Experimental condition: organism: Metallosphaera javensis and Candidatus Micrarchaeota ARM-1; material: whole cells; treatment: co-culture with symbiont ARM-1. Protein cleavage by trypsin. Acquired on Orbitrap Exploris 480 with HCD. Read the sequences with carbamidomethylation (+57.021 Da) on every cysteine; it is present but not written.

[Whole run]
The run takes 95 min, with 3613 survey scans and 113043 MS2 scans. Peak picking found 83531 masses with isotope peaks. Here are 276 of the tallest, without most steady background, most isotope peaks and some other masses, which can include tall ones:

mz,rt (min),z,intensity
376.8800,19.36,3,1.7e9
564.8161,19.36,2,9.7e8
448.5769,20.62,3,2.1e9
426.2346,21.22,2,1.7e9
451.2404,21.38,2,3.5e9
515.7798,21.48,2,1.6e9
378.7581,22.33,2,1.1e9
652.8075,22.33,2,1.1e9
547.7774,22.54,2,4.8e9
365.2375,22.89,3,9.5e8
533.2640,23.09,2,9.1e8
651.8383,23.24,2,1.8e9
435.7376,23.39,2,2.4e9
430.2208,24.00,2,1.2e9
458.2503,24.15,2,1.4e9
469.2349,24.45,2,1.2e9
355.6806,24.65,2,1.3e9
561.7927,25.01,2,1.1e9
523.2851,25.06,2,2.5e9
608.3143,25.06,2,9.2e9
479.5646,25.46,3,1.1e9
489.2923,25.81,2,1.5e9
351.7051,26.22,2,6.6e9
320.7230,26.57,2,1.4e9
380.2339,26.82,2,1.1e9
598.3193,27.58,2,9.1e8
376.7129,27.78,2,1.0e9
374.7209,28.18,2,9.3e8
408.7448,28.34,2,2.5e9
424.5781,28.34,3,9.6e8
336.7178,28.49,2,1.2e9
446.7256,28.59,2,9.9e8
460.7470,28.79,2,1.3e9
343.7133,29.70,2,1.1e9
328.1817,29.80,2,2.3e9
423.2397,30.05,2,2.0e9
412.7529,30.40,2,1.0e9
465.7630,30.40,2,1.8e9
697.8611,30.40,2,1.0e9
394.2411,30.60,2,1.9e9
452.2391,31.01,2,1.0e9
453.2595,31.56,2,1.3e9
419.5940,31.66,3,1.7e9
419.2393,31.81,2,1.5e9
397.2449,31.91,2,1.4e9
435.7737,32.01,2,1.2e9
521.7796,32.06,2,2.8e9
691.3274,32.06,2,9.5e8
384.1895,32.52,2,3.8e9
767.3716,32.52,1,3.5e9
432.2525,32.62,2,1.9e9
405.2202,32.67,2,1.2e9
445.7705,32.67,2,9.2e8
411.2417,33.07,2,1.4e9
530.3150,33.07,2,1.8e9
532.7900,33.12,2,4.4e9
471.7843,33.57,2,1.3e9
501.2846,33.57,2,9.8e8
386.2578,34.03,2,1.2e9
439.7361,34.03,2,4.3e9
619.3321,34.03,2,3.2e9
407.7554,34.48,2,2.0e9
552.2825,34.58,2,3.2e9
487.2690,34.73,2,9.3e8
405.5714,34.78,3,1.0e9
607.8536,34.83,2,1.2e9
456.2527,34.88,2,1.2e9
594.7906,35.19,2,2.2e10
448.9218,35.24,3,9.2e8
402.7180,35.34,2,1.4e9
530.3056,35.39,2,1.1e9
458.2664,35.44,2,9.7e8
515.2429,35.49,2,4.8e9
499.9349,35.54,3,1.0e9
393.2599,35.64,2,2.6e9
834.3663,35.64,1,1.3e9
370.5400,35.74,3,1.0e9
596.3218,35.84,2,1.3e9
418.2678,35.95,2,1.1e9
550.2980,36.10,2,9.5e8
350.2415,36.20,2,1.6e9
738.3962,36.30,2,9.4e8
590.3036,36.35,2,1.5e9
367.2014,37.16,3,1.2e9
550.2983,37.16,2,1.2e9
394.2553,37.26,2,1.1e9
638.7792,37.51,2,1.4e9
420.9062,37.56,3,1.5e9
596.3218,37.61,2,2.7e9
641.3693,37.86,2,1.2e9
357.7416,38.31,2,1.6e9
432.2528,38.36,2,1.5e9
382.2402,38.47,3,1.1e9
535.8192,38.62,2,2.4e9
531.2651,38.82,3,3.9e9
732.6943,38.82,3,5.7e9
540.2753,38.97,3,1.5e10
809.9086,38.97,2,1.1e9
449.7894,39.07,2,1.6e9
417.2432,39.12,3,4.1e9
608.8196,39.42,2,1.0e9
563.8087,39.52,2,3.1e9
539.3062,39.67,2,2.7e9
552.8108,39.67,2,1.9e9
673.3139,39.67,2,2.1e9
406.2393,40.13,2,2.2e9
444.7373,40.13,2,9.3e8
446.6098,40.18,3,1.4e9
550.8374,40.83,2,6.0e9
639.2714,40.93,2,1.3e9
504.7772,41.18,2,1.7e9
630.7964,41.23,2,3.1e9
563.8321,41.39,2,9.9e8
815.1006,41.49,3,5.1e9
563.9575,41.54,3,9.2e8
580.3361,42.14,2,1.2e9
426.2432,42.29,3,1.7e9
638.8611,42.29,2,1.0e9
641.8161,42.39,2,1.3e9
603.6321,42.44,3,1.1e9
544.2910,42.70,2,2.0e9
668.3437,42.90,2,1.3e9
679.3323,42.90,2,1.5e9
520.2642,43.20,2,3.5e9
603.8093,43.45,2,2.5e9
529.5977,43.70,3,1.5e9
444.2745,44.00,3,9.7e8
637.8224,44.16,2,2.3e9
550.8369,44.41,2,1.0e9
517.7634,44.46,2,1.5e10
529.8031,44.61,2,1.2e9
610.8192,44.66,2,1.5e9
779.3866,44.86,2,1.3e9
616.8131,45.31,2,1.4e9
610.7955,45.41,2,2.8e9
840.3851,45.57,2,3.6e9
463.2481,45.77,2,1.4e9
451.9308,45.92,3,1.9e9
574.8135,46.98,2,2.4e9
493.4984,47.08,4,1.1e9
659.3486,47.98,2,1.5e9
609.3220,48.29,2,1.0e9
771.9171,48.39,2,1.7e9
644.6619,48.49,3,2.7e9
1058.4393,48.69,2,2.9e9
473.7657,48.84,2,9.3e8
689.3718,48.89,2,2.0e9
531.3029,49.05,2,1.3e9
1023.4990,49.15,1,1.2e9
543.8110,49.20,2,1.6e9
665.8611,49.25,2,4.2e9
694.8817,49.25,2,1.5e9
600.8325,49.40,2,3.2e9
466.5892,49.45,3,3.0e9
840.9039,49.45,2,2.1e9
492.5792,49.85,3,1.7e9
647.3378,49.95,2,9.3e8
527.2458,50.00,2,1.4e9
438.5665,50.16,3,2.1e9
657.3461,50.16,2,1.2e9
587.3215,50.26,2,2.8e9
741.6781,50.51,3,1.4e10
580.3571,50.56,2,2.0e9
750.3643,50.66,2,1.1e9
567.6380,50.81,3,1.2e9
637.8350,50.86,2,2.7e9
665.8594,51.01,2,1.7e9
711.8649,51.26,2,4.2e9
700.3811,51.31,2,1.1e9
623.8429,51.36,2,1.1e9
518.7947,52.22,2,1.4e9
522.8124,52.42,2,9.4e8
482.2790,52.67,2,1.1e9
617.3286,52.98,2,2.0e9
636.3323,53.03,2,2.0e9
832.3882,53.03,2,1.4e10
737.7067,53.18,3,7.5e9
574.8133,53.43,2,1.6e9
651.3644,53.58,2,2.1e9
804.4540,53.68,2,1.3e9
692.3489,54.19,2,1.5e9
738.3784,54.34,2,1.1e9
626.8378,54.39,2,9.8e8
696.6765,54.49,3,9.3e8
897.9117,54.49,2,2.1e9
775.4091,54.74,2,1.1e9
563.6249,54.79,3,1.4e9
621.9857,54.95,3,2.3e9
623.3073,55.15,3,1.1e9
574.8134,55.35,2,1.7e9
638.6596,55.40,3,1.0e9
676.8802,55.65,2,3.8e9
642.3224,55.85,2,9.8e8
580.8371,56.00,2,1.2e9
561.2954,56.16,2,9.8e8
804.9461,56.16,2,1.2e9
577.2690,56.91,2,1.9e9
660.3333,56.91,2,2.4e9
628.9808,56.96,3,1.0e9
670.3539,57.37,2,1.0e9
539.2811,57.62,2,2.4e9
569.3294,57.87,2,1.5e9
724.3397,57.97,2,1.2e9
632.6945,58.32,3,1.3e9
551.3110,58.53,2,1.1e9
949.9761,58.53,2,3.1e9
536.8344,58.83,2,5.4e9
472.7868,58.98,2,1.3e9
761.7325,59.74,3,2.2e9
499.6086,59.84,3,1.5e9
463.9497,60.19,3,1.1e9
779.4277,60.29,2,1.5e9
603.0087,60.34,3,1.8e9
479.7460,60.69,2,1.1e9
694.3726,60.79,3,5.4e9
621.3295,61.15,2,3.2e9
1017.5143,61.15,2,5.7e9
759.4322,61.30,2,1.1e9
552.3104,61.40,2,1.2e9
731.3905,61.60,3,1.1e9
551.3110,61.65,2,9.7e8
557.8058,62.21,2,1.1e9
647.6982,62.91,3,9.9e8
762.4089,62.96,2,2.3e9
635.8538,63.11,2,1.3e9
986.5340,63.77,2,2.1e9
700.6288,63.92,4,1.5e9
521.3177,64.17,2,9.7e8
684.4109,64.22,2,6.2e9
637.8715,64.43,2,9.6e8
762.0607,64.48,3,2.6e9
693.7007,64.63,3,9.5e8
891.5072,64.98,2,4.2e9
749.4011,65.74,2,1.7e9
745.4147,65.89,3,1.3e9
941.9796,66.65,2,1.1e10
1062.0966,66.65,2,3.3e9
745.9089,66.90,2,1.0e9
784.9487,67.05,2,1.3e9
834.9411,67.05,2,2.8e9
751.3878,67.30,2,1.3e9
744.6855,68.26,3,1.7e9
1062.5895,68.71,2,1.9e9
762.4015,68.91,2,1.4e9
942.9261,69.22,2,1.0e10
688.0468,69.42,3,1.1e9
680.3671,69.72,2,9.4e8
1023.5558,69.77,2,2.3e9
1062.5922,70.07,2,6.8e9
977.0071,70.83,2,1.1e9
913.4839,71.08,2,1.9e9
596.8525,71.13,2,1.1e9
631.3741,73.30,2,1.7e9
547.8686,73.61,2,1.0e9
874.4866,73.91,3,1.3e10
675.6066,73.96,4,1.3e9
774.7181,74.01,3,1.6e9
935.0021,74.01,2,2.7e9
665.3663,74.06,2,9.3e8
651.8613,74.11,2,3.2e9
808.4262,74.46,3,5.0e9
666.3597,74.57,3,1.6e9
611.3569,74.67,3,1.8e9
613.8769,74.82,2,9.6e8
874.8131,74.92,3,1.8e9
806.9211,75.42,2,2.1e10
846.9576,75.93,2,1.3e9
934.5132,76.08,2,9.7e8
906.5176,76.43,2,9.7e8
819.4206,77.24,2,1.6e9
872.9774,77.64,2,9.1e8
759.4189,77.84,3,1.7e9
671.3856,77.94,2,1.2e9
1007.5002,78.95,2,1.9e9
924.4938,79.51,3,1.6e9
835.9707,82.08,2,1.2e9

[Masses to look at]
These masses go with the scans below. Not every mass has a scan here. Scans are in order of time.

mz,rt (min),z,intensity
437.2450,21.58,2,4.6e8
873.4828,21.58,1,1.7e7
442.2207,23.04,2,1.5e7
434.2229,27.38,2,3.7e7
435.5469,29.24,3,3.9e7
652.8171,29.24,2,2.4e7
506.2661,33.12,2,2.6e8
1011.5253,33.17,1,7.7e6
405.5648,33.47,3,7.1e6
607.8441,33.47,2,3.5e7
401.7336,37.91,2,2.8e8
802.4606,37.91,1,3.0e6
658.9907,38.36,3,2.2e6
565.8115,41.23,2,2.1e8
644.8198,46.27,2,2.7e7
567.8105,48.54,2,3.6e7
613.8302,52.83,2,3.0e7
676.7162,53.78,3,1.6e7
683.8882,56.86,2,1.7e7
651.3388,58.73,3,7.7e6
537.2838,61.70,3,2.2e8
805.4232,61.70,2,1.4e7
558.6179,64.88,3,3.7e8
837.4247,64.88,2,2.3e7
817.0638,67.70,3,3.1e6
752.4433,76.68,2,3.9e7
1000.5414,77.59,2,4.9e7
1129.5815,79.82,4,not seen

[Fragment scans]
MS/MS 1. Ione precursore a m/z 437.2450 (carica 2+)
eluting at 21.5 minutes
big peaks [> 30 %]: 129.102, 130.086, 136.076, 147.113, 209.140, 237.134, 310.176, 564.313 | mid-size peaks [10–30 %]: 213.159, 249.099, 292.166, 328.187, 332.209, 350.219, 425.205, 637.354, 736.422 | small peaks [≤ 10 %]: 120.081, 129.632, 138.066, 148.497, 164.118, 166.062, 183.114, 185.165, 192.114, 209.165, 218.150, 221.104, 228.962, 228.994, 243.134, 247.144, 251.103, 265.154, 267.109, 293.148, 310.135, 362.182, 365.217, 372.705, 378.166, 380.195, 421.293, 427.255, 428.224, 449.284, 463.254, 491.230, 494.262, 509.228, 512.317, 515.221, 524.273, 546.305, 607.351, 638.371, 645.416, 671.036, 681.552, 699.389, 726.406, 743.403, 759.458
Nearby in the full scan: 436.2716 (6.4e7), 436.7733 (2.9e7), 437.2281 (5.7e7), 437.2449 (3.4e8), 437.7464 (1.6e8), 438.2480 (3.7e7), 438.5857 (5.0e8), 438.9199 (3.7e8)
Peak assignments: 147.113: y1 | 310.176: y2 | 425.205: y3 | 524.273: y4 | 637.354: y5 | 736.422: y6 | 237.134: b2 | 350.219: b3 | 449.284: b4 | 564.313: b5 | 129.102: y1-H2O | 130.086: y1-NH3 | 292.166: y2-H2O | 293.148: y2-NH3 | 332.209: b3-H2O | 546.305: b5-H2O | 209.140: a2 | 421.293: a4 | 185.165: internal VI-CO | 213.159: internal VI | 328.187: internal IVD | 378.166: internal VDY | 427.255: internal VIVD | 136.076: imm(Y)
Interpretation: HVIVDYK [secure]

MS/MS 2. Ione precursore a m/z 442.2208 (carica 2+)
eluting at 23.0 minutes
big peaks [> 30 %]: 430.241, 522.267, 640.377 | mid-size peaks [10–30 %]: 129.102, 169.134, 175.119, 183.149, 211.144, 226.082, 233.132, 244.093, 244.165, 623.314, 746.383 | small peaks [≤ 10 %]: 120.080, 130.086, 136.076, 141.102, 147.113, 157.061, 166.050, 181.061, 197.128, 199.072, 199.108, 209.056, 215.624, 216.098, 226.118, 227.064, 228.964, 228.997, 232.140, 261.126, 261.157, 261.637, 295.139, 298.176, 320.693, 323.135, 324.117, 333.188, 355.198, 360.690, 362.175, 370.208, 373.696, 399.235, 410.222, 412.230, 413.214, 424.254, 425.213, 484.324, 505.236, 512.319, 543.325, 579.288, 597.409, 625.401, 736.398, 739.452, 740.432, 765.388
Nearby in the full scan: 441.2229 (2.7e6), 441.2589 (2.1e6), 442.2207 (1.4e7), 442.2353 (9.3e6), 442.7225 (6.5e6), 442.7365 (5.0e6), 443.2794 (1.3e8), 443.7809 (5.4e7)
Peak assignments: 175.119: y1 | 425.213: y3 | 522.267: y4 | 261.637: y4^2 | 623.314: y5 | 736.398: y6 | 261.126: b2 | 362.175: b3 | 505.236: y4-NH3 | 197.128: b2-CH4SO | 298.176: b3-CH4SO | 233.132: a2 | 410.222: parent-CH4SO^2 | 136.076: imm(Y)
Interpretation: M(+15.99)ITPSYR [secure]

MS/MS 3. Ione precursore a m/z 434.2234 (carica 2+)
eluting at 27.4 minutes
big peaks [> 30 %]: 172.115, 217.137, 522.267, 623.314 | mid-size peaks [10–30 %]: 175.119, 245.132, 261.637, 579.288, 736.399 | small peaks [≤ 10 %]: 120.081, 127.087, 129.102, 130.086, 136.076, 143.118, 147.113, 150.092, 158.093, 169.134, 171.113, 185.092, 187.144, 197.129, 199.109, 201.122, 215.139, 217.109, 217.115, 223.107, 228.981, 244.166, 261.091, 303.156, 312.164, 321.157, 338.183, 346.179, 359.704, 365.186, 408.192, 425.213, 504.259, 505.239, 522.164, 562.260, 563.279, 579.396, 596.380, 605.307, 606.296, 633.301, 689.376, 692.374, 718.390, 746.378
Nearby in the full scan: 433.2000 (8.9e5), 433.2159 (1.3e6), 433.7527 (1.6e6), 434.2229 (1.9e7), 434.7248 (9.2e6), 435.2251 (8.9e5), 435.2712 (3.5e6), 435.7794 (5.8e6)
Compared with scan 2, this peptide measures about 15.99 Da lighter. Recurring here: scan 2's y1, y3, y4, y4^2, y5 and y6. Moved by the same mass: scan 2's b2 to 245.132, b3 to 346.179.
Peak assignments: 175.119: y1 | 338.183: y2 | 425.213: y3 | 522.267: y4 | 261.637: y4^2 | 623.314: y5 | 312.164: y5^2 | 736.399: y6 | 245.132: b2 | 346.179: b3 | 158.093: y1-NH3 | 321.157: y2-NH3 | 408.192: y3-NH3 | 504.259: y4-H2O | 505.239: y4-NH3 | 605.307: y5-H2O | 303.156: y5-H2O^2 | 718.390: y6-H2O | 217.137: a2 | 171.113: internal TP-CO | 185.092: internal PS | 187.144: internal IT-CO | 197.129: internal IT-H2O | 199.109: internal TP | 215.139: internal IT | 136.076: imm(Y)
Interpretation: MITPSYR [secure]

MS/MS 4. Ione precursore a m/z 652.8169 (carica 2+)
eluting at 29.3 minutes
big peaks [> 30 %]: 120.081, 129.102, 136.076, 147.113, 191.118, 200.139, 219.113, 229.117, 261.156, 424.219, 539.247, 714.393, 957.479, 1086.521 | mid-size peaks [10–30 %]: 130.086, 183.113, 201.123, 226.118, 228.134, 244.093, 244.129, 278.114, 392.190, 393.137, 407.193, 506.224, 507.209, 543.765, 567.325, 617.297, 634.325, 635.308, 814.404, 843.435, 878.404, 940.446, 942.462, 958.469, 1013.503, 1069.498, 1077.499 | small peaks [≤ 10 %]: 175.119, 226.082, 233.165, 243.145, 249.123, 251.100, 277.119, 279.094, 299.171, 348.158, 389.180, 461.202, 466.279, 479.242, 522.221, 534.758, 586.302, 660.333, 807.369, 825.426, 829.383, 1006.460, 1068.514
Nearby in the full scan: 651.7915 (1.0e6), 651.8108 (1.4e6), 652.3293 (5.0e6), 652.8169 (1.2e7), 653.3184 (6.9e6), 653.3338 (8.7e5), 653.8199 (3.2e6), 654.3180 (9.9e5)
Peak assignments: 175.119: y1 | 660.333: y5 | 807.369: y6 | 878.404: y7 | 1006.460: y8 | 1077.499: y9 | 228.134: b2 | 299.171: b3 | 814.404: y7-CH4SO | 942.462: y8-CH4SO | 1013.503: y9-CH4SO | 200.139: a2
Interpretation: NLAQAM(+15.99)NELER [probable]

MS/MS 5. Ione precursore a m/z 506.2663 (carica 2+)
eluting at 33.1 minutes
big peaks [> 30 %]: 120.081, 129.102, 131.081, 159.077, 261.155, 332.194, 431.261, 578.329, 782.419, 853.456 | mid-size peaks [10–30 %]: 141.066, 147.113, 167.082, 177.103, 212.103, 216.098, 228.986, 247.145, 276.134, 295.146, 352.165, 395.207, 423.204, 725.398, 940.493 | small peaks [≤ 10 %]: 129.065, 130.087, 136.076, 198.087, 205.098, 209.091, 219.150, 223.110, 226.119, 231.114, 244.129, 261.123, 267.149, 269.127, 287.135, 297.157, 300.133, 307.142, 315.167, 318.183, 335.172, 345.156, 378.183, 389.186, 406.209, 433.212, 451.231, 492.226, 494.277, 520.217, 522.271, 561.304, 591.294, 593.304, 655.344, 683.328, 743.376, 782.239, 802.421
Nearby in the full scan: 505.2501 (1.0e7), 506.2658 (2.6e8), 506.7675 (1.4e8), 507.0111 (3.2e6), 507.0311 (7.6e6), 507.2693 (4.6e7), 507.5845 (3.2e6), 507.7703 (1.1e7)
Peak assignments: 147.113: y1 | 261.155: y2 | 332.194: y3 | 431.261: y4 | 578.329: y5 | 725.398: y6 | 782.419: y7 | 853.456: y8 | 940.493: y9 | 159.077: b2 | 287.135: b4 | 129.102: y1-H2O | 130.087: y1-NH3 | 244.129: y2-NH3 | 315.167: y3-NH3 | 561.304: y5-NH3 | 141.066: b2-H2O | 212.103: b3-H2O | 269.127: b4-H2O | 131.081: a2 | 129.065: internal AG | 177.103: internal GF-CO | 198.087: internal SAG-H2O | 205.098: internal GF | 216.098: internal SAG | 219.150: internal FV-CO | 247.145: internal FV | 267.149: internal FF-CO | 276.134: internal AGF | 295.146: internal FF | 318.183: internal FVA | 352.165: internal GFF | 423.204: internal AGFF | 451.231: internal GFFV | 120.081: imm(F)
Interpretation: ASAGFFVANK [secure]

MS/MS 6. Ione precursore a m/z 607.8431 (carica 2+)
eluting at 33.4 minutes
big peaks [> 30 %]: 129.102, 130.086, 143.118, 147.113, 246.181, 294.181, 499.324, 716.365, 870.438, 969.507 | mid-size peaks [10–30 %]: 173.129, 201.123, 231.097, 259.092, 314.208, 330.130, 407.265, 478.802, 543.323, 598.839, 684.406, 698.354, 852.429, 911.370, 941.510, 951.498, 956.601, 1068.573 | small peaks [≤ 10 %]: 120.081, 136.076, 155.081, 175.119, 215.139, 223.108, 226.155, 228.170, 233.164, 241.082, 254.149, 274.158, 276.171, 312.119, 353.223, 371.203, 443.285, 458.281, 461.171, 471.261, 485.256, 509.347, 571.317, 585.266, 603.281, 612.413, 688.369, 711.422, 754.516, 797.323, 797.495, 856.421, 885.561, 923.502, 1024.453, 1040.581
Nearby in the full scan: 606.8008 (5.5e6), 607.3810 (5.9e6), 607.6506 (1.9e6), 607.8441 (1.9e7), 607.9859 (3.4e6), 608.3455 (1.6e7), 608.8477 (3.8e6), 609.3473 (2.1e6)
Peak assignments: 147.113: y1 | 246.181: y2 | 499.324: y5 | 612.413: y6 | 754.516: y7 | 885.561: y8 | 443.285: y8^2 | 956.601: y9 | 478.802: y9^2 | 543.323: y10^2 | 259.092: b2 | 330.130: b3 | 461.171: b4 | 603.281: b5 | 716.365: b6 | 870.438: b8 | 969.507: b9 | 485.256: b9^2 | 1068.573: b10 | 129.102: y1-H2O | 130.086: y1-NH3 | 228.170: y2-H2O | 241.082: b2-H2O | 312.119: b3-H2O | 585.266: b5-H2O | 698.354: b6-H2O | 852.429: b8-H2O | 951.498: b9-H2O | 231.097: a2 | 688.369: a6 | 941.510: a9 | 1040.581: a10 | 598.839: parent-H2O^2 | 155.081: internal PG | 254.149: internal PGV | 274.158: internal MK(+14.02) | 458.281: internal AMK(+14.02)I
Interpretation: EEAMK(+14.02)IPGVVK [probable]

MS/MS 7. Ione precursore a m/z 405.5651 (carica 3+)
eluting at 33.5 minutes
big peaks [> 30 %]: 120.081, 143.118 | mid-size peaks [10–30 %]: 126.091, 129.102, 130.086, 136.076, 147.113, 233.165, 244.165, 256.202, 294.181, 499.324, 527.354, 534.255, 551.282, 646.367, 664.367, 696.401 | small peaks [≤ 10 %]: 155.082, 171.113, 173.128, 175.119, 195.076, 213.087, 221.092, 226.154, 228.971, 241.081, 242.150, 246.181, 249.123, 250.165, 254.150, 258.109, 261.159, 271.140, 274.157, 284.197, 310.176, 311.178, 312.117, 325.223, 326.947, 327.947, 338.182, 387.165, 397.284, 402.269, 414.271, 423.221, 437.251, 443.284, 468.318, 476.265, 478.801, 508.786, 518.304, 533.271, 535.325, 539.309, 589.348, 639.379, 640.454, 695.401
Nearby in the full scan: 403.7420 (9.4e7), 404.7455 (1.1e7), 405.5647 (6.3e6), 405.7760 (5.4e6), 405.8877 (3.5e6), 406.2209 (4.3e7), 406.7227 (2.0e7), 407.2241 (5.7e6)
Peak assignments: 147.113: y1 | 246.181: y2 | 173.128: y3^2 | 402.269: y4 | 499.324: y5 | 250.165: y5^2 | 443.284: y8^2 | 478.801: y9^2 | 129.102: y1-H2O | 130.086: y1-NH3 | 241.081: b2-H2O | 312.117: b3-H2O
Interpretation: EEAMK(+14.02)IPGVVK [outside chance]

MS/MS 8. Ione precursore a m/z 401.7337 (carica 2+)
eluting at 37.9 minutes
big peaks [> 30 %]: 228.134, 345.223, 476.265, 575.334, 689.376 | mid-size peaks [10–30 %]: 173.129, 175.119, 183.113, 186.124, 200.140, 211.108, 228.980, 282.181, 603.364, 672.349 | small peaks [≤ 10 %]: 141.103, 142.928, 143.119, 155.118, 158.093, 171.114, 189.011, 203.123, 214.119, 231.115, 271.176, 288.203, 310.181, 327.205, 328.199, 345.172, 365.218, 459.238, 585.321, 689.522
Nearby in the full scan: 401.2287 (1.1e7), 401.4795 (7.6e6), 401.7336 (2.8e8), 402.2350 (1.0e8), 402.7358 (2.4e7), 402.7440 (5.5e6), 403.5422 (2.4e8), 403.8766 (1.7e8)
Peak assignments: 175.119: y1 | 288.203: y2 | 345.223: y3 | 476.265: y4 | 575.334: y5 | 689.376: y6 | 228.134: b2 | 327.205: b3 | 158.093: y1-NH3 | 271.176: y2-NH3 | 328.199: y3-NH3 | 459.238: y4-NH3 | 672.349: y6-NH3 | 211.108: b2-NH3 | 200.140: a2 | 143.119: internal GL-CO | 171.114: internal GL | 186.124: internal NV-CO | 203.123: internal VM-CO | 214.119: internal NV | 231.115: internal VM
Interpretation: INVMGLR [secure]

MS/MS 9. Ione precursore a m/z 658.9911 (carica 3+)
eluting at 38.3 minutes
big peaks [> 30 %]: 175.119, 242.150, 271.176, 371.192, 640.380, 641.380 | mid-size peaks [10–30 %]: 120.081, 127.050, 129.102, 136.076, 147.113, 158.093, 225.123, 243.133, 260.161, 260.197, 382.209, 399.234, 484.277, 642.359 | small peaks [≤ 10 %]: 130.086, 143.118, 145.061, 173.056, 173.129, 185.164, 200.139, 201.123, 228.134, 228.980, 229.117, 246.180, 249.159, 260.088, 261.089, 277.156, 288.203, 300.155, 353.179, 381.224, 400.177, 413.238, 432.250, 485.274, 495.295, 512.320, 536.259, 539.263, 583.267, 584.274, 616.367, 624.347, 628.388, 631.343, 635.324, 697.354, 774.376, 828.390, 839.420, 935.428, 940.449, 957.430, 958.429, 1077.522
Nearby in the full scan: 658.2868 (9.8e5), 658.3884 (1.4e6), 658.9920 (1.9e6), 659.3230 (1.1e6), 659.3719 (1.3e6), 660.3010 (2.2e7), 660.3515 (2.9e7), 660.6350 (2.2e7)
Peak assignments: 175.119: y1 | 536.259: y4 | 635.324: y5 | 935.428: y8 | 158.093: y1-NH3 | 120.081: imm(F) | 136.076: imm(Y)
Interpretation: YSK(+14.02)QFTISAGDQVETMR [outside chance]

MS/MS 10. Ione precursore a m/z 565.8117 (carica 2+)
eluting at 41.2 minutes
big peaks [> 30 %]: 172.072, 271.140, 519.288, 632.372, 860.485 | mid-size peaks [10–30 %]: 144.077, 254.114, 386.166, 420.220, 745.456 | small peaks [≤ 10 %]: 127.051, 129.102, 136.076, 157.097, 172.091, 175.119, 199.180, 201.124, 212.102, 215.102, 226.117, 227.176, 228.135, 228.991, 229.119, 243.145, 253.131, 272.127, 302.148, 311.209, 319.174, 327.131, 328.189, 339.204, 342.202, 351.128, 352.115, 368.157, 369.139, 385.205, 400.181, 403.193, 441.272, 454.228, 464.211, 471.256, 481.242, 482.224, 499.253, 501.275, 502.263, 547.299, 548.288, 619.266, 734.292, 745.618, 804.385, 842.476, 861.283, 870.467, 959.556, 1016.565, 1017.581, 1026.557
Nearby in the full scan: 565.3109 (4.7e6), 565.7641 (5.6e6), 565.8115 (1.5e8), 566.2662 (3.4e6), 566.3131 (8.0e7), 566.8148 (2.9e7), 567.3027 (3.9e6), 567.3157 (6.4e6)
Peak assignments: 175.119: y1 | 319.174: y3 | 420.220: y4 | 519.288: y5 | 632.372: y6 | 745.456: y7 | 860.485: y8 | 959.556: y9 | 1016.565: y10 | 172.072: b2 | 271.140: b3 | 386.166: b4 | 499.253: b5 | 302.148: y3-NH3 | 403.193: y4-NH3 | 501.275: y5-H2O | 502.263: y5-NH3 | 842.476: y8-H2O | 253.131: b3-H2O | 254.114: b3-NH3 | 368.157: b4-H2O | 369.139: b4-NH3 | 481.242: b5-H2O | 482.224: b5-NH3 | 144.077: a2 | 243.145: a3 | 471.256: a5 | 129.102: internal GV-CO | 157.097: internal GV | 199.180: internal LI-CO | 201.124: internal VT | 215.102: internal VD | 227.176: internal LI | 229.119: internal DL | 328.189: internal VDL | 342.202: internal DLI | 441.272: internal VDLI
Interpretation: NGVDLIVTGSR [secure]

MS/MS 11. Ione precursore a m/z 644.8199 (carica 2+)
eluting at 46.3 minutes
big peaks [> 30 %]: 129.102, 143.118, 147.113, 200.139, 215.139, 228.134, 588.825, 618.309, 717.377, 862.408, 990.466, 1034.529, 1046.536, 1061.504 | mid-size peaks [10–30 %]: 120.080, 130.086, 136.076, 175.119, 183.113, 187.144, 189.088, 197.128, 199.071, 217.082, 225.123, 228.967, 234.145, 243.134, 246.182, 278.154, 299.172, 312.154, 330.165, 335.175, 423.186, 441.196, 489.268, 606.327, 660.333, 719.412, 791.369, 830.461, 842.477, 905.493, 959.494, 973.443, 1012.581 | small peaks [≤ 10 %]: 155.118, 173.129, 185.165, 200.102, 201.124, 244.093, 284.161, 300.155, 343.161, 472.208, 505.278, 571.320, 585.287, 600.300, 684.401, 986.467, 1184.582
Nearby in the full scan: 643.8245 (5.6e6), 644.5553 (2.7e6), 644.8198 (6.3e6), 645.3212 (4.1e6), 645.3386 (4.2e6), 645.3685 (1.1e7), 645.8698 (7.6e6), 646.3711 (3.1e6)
Relative to scan 4, this peptide measures about 15.99 Da lighter. Shared peaks include scan 4's b2, b3, y1 and y5. Moved by the same mass: that scan's y6 to 791.369, y7 to 862.408, y8 to 990.466, y9 to 1061.504.
Peak assignments: 175.119: y1 | 660.333: y5 | 791.369: y6 | 862.408: y7 | 990.466: y8 | 1061.504: y9 | 228.134: b2 | 299.172: b3 | 973.443: y8-NH3 | 200.139: a2
Interpretation: NLAQAMNELER [secure]

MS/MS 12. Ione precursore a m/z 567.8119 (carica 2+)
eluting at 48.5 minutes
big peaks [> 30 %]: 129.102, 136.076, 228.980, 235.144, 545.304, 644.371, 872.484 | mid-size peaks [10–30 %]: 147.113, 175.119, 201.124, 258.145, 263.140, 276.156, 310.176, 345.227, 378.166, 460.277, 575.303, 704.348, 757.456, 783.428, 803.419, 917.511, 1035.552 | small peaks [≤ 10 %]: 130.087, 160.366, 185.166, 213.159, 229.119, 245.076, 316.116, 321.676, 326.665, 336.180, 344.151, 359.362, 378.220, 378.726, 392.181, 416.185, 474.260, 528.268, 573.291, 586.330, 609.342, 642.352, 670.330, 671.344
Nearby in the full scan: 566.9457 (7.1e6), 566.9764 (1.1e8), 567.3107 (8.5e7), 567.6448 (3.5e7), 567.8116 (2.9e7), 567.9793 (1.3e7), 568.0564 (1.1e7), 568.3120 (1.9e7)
Peak assignments: 175.119: y1 | 345.227: y3 | 474.260: y4 | 545.304: y5 | 644.371: y6 | 757.456: y7 | 872.484: y8 | 1035.552: y9 | 263.140: b2 | 378.166: b3 | 235.144: a2 | 185.166: internal IV-CO | 201.124: internal DI-CO | 213.159: internal IV | 229.119: internal DI | 392.181: internal YDI | 136.076: imm(Y)
Interpretation: VYDIVAEGLR [secure]

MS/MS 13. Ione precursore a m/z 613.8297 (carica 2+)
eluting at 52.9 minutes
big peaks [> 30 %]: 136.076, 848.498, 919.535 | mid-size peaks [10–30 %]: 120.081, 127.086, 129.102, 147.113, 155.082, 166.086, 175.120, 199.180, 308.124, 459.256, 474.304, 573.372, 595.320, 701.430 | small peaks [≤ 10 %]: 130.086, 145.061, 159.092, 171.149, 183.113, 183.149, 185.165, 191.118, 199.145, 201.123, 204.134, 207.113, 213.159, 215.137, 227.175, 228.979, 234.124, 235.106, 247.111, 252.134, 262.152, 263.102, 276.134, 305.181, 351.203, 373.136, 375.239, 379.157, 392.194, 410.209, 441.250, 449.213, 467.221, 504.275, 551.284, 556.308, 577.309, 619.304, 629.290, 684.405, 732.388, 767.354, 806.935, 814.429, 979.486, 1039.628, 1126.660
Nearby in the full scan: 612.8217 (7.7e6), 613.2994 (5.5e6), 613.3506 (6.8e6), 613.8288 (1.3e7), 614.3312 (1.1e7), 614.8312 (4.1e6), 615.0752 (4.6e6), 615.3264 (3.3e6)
Peak assignments: 175.120: y1 | 262.152: y2 | 375.239: y3 | 474.304: y4 | 573.372: y5 | 701.430: y6 | 848.498: y7 | 919.535: y8 | 145.061: b2 | 308.124: b3 | 379.157: b4 | 684.405: y6-NH3 | 171.149: internal VV-CO | 183.113: internal LS-H2O | 185.165: internal VL-CO | 199.145: internal VV | 201.123: internal LS | 207.113: internal YA-CO | 213.159: internal VL | 235.106: internal YA | 276.134: internal FQ | 120.081: imm(F) | 136.076: imm(Y)
Interpretation: SGYAFQVVLSR [secure]

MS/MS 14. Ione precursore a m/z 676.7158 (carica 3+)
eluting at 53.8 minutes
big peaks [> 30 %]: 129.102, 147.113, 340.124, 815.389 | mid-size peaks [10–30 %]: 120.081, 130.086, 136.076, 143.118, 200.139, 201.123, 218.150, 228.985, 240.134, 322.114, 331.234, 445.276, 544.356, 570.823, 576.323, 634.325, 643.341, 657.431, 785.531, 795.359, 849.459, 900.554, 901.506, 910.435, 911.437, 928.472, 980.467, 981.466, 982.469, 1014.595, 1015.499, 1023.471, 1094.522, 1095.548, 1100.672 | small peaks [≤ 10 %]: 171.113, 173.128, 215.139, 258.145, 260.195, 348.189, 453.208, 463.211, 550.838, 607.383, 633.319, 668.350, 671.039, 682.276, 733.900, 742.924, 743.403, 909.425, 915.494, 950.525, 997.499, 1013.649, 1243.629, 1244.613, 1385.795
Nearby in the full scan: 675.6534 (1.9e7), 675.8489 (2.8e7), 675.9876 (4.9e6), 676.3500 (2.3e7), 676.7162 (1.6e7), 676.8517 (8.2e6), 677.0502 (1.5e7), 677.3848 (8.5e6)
Peak assignments: 147.113: y1 | 900.554: y7 | 1013.649: y8 | 1100.672: y9 | 550.838: y9^2 | 607.383: y10^2 | 815.389: b8 | 928.472: b9 | 1015.499: b10 | 129.102: y1-H2O | 130.086: y1-NH3 | 258.145: y2-H2O | 997.499: b10-H2O | 671.039: parent-NH3^3
Interpretation: MGIPE(+14.02)SSVLSLIELLREK [outside chance]

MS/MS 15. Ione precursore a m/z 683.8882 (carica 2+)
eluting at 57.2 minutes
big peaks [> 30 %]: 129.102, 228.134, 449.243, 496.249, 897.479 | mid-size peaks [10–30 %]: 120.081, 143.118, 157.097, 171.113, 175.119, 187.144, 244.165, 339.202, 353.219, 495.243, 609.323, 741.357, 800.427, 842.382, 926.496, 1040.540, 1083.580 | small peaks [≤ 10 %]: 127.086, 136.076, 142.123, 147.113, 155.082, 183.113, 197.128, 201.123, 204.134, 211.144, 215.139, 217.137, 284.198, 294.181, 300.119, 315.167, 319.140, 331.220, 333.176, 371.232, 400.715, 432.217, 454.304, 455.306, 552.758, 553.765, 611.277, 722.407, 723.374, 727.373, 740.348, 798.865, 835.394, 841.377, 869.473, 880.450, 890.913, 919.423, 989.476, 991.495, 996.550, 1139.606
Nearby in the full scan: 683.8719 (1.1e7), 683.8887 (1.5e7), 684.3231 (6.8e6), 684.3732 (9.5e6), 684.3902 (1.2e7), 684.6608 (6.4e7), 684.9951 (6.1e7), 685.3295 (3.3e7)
Peak assignments: 175.119: y1 | 800.427: y7 | 400.715: y7^2 | 897.479: y8 | 449.243: y8^2 | 996.550: y9 | 1083.580: y10 | 171.113: b2 | 284.198: b3 | 371.232: b4 | 880.450: y8-NH3 | 353.219: b4-H2O | 143.118: a2 | 294.181: internal VPP | 315.167: internal INS
Interpretation: GILSVPPVINSDR [secure]
Likely also present: GVAVNGFILYEGK, 2+, precursor 683.87. Ions: 147.113: y1 | 157.097: b2 | 204.134: y2 | 228.134: b3 | 333.176: y3 | 609.323: y5 | 722.407: y6 | 869.473: y7 | 926.496: y8 | 1040.540: y9 | 1139.606: y10

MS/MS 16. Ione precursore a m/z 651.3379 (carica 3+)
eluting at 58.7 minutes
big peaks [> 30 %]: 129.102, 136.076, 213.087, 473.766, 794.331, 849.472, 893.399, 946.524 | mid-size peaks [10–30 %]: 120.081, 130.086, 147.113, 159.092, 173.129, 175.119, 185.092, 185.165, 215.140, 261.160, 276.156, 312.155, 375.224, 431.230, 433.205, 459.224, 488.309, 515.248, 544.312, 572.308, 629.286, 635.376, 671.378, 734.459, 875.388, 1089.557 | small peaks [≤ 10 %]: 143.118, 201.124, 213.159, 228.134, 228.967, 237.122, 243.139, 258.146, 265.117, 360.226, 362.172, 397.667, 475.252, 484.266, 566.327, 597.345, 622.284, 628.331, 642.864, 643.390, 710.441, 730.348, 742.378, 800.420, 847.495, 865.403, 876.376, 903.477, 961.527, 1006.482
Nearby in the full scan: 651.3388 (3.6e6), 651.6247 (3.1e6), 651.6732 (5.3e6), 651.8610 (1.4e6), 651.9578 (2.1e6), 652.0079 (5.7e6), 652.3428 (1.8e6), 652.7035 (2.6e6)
Peak assignments: 147.113: y1 | 276.156: y2 | 375.224: y3 | 488.309: y4 | 635.376: y5 | 849.472: y7 | 946.524: y8 | 473.766: y8^2 | 265.117: b2 | 622.284: b5 | 794.331: b7 | 397.667: b7^2 | 893.399: b8 | 1006.482: b9 | 129.102: y1-H2O | 130.086: y1-NH3 | 258.146: y2-H2O | 875.388: b8-H2O | 876.376: b8-NH3 | 237.122: a2 | 865.403: a8 | 185.092: internal PD-CO | 185.165: internal VL-CO | 213.087: internal PD | 213.159: internal VL | 261.160: internal FL | 312.155: internal PDV | 360.226: internal VFL | 362.172: internal DVF | 459.224: internal PDVF | 475.252: internal DVFL | 572.308: internal PDVFL | 671.378: internal PDVFLV | 120.081: imm(F) | 136.076: imm(Y)
Interpretation: YTNKDGDVLPDVFLVEK [secure]

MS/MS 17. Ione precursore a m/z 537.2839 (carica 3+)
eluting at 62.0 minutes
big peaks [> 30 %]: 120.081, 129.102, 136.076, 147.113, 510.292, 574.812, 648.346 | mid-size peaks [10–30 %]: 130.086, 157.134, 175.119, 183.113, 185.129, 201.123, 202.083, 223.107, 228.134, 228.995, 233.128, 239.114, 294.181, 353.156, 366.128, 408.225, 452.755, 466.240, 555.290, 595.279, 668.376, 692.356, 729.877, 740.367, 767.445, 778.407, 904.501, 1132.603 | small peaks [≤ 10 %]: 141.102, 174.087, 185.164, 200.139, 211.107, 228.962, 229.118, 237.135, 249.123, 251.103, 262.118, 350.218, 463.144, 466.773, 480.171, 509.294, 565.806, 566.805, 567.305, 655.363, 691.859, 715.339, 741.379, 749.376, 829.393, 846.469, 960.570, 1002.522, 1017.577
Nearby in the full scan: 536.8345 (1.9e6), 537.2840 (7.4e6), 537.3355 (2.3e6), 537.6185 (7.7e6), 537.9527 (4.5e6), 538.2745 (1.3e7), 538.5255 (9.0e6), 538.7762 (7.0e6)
Peak assignments: 147.113: y1 | 294.181: y2 | 408.225: y3 | 555.290: y4 | 668.376: y5 | 767.445: y6 | 904.501: y7 | 452.755: y7^2 | 1017.577: y8 | 509.294: y8^2 | 1132.603: y9 | 566.805: y9^2 | 648.346: y10^2 | 691.859: y11^2 | 228.134: b2 | 129.102: y1-H2O | 130.086: y1-NH3 | 740.367: y12-NH3^2 | 211.107: b2-NH3 | 200.139: a2 | 174.087: internal NS-CO | 201.123: internal DI-CO | 202.083: internal NS | 223.107: internal SY-CO | 229.118: internal DI | 237.135: internal HV | 251.103: internal SY | 262.118: internal FN | 350.218: internal IHV | 366.128: internal SYD | 480.171: internal NSYD | 120.081: imm(F) | 136.076: imm(Y) | 567.305: y9^2 M+1 | 692.356: y11^2 M+1
Interpretation: INSYDIHVIFNFK [secure]

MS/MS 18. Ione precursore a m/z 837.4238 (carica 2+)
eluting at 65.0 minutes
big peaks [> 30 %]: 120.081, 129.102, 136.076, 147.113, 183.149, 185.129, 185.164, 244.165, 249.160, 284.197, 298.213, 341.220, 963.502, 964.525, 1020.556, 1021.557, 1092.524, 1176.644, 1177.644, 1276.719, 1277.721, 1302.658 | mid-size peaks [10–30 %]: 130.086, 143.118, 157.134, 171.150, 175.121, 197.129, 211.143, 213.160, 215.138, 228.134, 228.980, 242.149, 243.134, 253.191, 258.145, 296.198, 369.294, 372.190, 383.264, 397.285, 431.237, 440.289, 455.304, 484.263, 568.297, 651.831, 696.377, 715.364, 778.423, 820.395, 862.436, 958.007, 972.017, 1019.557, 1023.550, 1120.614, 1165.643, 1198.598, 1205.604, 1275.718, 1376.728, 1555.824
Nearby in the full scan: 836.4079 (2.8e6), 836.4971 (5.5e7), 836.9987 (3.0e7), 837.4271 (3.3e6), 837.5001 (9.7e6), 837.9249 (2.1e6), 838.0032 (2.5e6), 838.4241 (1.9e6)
Peak assignments: 175.121: y1 | 431.237: y5 | 568.297: y6 | 715.364: y7 | 862.436: y8 | 1092.524: y10 | 1205.604: y11 | 1302.658: y12 | 651.831: y12^2 | 258.145: b3 | 372.190: b4 | 120.081: imm(F)
Interpretation: SGLNPIETFFHAAGGR [secure]

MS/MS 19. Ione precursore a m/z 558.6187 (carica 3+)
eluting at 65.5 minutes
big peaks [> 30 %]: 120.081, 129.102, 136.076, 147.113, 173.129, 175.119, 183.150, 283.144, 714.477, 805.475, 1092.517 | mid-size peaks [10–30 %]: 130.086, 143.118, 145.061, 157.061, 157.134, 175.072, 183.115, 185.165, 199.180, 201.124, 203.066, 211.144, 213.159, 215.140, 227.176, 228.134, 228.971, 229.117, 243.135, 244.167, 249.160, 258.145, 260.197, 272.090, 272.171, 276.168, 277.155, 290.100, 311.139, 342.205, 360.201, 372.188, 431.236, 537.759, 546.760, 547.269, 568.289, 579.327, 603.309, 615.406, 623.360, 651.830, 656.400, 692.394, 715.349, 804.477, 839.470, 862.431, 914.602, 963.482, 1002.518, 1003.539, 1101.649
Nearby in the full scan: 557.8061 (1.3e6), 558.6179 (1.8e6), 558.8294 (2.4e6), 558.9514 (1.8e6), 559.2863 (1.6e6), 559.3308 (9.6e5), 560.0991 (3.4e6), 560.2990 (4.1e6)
Same neutral mass as scan 18, at another charge and at about the same time. The peaks in common include that scan's b3, b4, y1, y5, y6, y8, y10 and y12^2.
Peak assignments: 175.119: y1 | 360.201: y4 | 431.236: y5 | 568.289: y6 | 862.431: y8 | 963.482: y9 | 1092.517: y10 | 546.760: y10^2 | 603.309: y11^2 | 651.830: y12^2 | 145.061: b2 | 258.145: b3 | 372.188: b4 | 537.759: y10-H2O^2 | 120.081: imm(F)
Interpretation: SGLNPIETFFHAAGGR [secure]

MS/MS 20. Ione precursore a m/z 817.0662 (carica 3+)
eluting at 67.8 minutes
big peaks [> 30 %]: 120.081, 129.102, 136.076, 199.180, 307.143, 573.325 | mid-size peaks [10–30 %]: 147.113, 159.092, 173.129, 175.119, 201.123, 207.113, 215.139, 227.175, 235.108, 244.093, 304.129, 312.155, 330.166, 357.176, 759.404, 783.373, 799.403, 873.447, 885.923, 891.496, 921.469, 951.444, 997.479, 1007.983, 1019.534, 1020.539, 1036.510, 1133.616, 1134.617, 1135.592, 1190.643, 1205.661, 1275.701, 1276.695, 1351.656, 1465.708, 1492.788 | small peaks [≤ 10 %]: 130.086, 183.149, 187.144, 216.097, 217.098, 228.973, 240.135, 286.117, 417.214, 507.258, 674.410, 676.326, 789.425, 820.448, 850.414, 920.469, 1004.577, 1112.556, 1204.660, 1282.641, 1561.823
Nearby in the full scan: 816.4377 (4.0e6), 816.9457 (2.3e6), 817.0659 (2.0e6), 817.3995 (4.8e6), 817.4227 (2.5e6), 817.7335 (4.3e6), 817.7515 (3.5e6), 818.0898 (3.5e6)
Peak assignments: 147.113: y1 | 307.143: y2 | 507.258: y4 | 783.373: y6 | 997.479: y8 | 1351.656: y11 | 676.326: y11^2 | 1465.708: y12 | 850.414: y14^2 | 885.923: y15^2 | 951.444: y16^2 | 1007.983: y17^2 | 235.108: b2 | 129.102: y1-H2O | 130.086: y1-NH3 | 217.098: b2-H2O | 304.129: b3-H2O | 417.214: b4-H2O | 207.113: a2 | 312.155: internal ETV-H2O | 330.166: internal ETV | 120.081: imm(F) | 136.076: imm(Y)
Interpretation: FSSLLMAAYNPEKDVFETVCK [secure]

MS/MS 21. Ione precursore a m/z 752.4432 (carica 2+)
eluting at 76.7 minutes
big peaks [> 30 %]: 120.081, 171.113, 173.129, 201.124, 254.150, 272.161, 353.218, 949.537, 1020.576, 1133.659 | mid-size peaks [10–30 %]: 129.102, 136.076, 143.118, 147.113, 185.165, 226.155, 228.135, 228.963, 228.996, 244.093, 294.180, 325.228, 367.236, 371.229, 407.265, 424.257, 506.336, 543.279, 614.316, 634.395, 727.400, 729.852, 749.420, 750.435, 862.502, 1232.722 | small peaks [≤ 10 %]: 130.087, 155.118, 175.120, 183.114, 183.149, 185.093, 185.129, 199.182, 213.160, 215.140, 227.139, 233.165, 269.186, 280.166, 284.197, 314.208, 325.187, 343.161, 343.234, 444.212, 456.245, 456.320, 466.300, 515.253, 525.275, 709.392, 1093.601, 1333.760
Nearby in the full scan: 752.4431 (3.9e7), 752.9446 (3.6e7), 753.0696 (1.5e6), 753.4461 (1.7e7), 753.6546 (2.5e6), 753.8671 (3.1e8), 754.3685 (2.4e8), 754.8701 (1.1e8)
Peak assignments: 147.113: y1 | 294.180: y2 | 407.265: y3 | 506.336: y4 | 634.395: y5 | 749.420: y6 | 862.502: y7 | 949.537: y8 | 1020.576: y9 | 1133.659: y10 | 1232.722: y11 | 1333.760: y12 | 171.113: b2 | 272.161: b3 | 371.229: b4 | 129.102: y1-H2O | 130.087: y1-NH3 | 254.150: b3-H2O | 353.218: b4-H2O | 466.300: b5-H2O | 143.118: a2 | 343.234: a4 | 173.129: internal TV-CO | 183.114: internal TV-H2O | 185.129: internal LA | 185.165: internal VL-CO | 201.124: internal TV | 213.160: internal VL | 215.140: internal LT | 228.135: internal QV | 244.093: internal DQ | 284.197: internal VLA | 314.208: internal LTV | 343.161: internal DQV | 444.212: internal SLDQ | 456.245: internal LDQV | 120.081: imm(F)
Interpretation: GLTVLASLDQVLFK [secure]

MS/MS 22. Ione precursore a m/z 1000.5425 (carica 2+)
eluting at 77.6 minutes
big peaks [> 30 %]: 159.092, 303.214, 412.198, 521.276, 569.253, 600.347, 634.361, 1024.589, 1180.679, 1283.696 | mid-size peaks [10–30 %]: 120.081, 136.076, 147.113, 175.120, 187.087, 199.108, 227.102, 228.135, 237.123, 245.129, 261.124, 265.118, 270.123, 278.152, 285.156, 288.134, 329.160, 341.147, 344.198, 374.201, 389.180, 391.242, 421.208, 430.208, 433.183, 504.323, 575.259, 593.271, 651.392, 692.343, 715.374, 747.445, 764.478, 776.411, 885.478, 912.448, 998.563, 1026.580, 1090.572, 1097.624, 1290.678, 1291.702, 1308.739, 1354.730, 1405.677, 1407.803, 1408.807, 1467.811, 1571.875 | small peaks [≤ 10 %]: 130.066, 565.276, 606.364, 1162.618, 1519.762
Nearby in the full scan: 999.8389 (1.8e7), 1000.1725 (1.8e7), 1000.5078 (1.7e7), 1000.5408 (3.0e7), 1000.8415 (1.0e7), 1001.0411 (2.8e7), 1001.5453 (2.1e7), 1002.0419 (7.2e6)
Peak assignments: 147.113: y1 | 278.152: y2 | 391.242: y3 | 504.323: y4 | 651.392: y5 | 764.478: y6 | 1024.589: y8 | 1180.679: y10 | 1308.739: y11 | 1407.803: y12 | 329.160: b3 | 430.208: b4 | 593.271: b5 | 692.343: b6 | 261.124: y2-NH3 | 634.361: y5-NH3 | 747.445: y6-NH3 | 1291.702: y11-NH3 | 412.198: b4-H2O | 575.259: b5-H2O | 565.276: a5 | 228.135: internal VQ | 237.123: internal TY-CO | 265.118: internal TY | 270.123: internal WT-H2O | 285.156: internal VQG | 288.134: internal WT | 521.276: internal PYIF | 120.081: imm(F) | 136.076: imm(Y) | 159.092: imm(W) | 1408.807: y12 M+1
Interpretation: AAWTYVQGVPYIFILMK [secure]

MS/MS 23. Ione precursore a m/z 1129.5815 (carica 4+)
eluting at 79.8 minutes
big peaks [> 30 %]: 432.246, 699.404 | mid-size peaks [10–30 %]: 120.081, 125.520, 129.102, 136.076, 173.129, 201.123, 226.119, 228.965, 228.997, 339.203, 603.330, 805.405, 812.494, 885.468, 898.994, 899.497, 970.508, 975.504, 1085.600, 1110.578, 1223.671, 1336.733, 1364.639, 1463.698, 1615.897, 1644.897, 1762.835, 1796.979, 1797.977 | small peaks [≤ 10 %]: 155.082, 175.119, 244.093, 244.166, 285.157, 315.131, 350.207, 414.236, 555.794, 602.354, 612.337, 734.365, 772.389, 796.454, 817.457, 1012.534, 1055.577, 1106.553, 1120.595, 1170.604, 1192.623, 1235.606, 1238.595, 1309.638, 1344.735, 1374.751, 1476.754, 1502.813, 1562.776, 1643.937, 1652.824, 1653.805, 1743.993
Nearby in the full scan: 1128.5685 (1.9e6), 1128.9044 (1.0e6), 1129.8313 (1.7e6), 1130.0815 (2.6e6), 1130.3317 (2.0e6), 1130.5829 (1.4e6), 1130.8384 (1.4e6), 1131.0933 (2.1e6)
Peak assignments: 432.246: y4 | 602.354: y6 | 699.404: y7 | 350.207: y7^2 | 812.494: y8 | 1055.577: y10 | 1170.604: y11 | 1652.824: y15 | 885.468: b9 | 1110.578: b11 | 555.794: b11^2 | 1223.671: b12 | 612.337: b12^2 | 1336.733: b13 | 1012.534: b27^3 | 129.102: y1-H2O | 414.236: y4-H2O | 1463.698: y13-NH3 | 603.330: b12-H2O^2 | 155.082: internal PG | 173.129: internal SI-CO | 201.123: internal SI | 226.119: internal PQ | 244.093: internal NE | 315.131: internal DAGA | 339.203: internal PQL | 120.081: imm(F) | 136.076: imm(Y)
Interpretation: LKESIDAGAPQLIVEDLW(+15.99)DLLQYHVATYFDNEIPGLPTSK [outside chance]; LKESIDAGAPQLIVEDLWDLLQYH(+15.99)VATYFDNEIPGLPTSK [outside chance]

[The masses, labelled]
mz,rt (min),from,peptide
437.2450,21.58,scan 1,HVIVDYK
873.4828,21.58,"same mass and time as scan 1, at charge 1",HVIVDYK
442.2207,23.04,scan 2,M(+15.99)ITPSYR
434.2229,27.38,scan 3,MITPSYR
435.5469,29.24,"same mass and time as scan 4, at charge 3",NLAQAM(+15.99)NELER
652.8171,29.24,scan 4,NLAQAM(+15.99)NELER
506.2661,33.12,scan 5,ASAGFFVANK
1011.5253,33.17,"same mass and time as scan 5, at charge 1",ASAGFFVANK
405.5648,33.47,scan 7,EEAMK(+14.02)IPGVVK (only a guess)
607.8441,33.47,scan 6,EEAMK(+14.02)IPGVVK
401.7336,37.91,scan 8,INVMGLR
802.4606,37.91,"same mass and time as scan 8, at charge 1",INVMGLR
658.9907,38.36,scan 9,YSK(+14.02)QFTISAGDQVETMR (only a guess)
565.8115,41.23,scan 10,NGVDLIVTGSR
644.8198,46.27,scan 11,NLAQAMNELER
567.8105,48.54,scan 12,VYDIVAEGLR
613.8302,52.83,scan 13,SGYAFQVVLSR
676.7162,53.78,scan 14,MGIPE(+14.02)SSVLSLIELLREK (only a guess)
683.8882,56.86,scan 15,GILSVPPVINSDR
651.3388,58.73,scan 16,YTNKDGDVLPDVFLVEK
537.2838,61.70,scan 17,INSYDIHVIFNFK
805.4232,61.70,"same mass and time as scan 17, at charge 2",INSYDIHVIFNFK
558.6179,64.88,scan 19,SGLNPIETFFHAAGGR
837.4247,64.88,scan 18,SGLNPIETFFHAAGGR
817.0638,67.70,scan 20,FSSLLMAAYNPEKDVFETVCK
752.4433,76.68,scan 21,GLTVLASLDQVLFK
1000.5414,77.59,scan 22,AAWTYVQGVPYIFILMK
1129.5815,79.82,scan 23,LKESIDAGAPQLIVEDLW(+15.99)DLLQYHVATYFDNEIPGLPTSK (only a guess)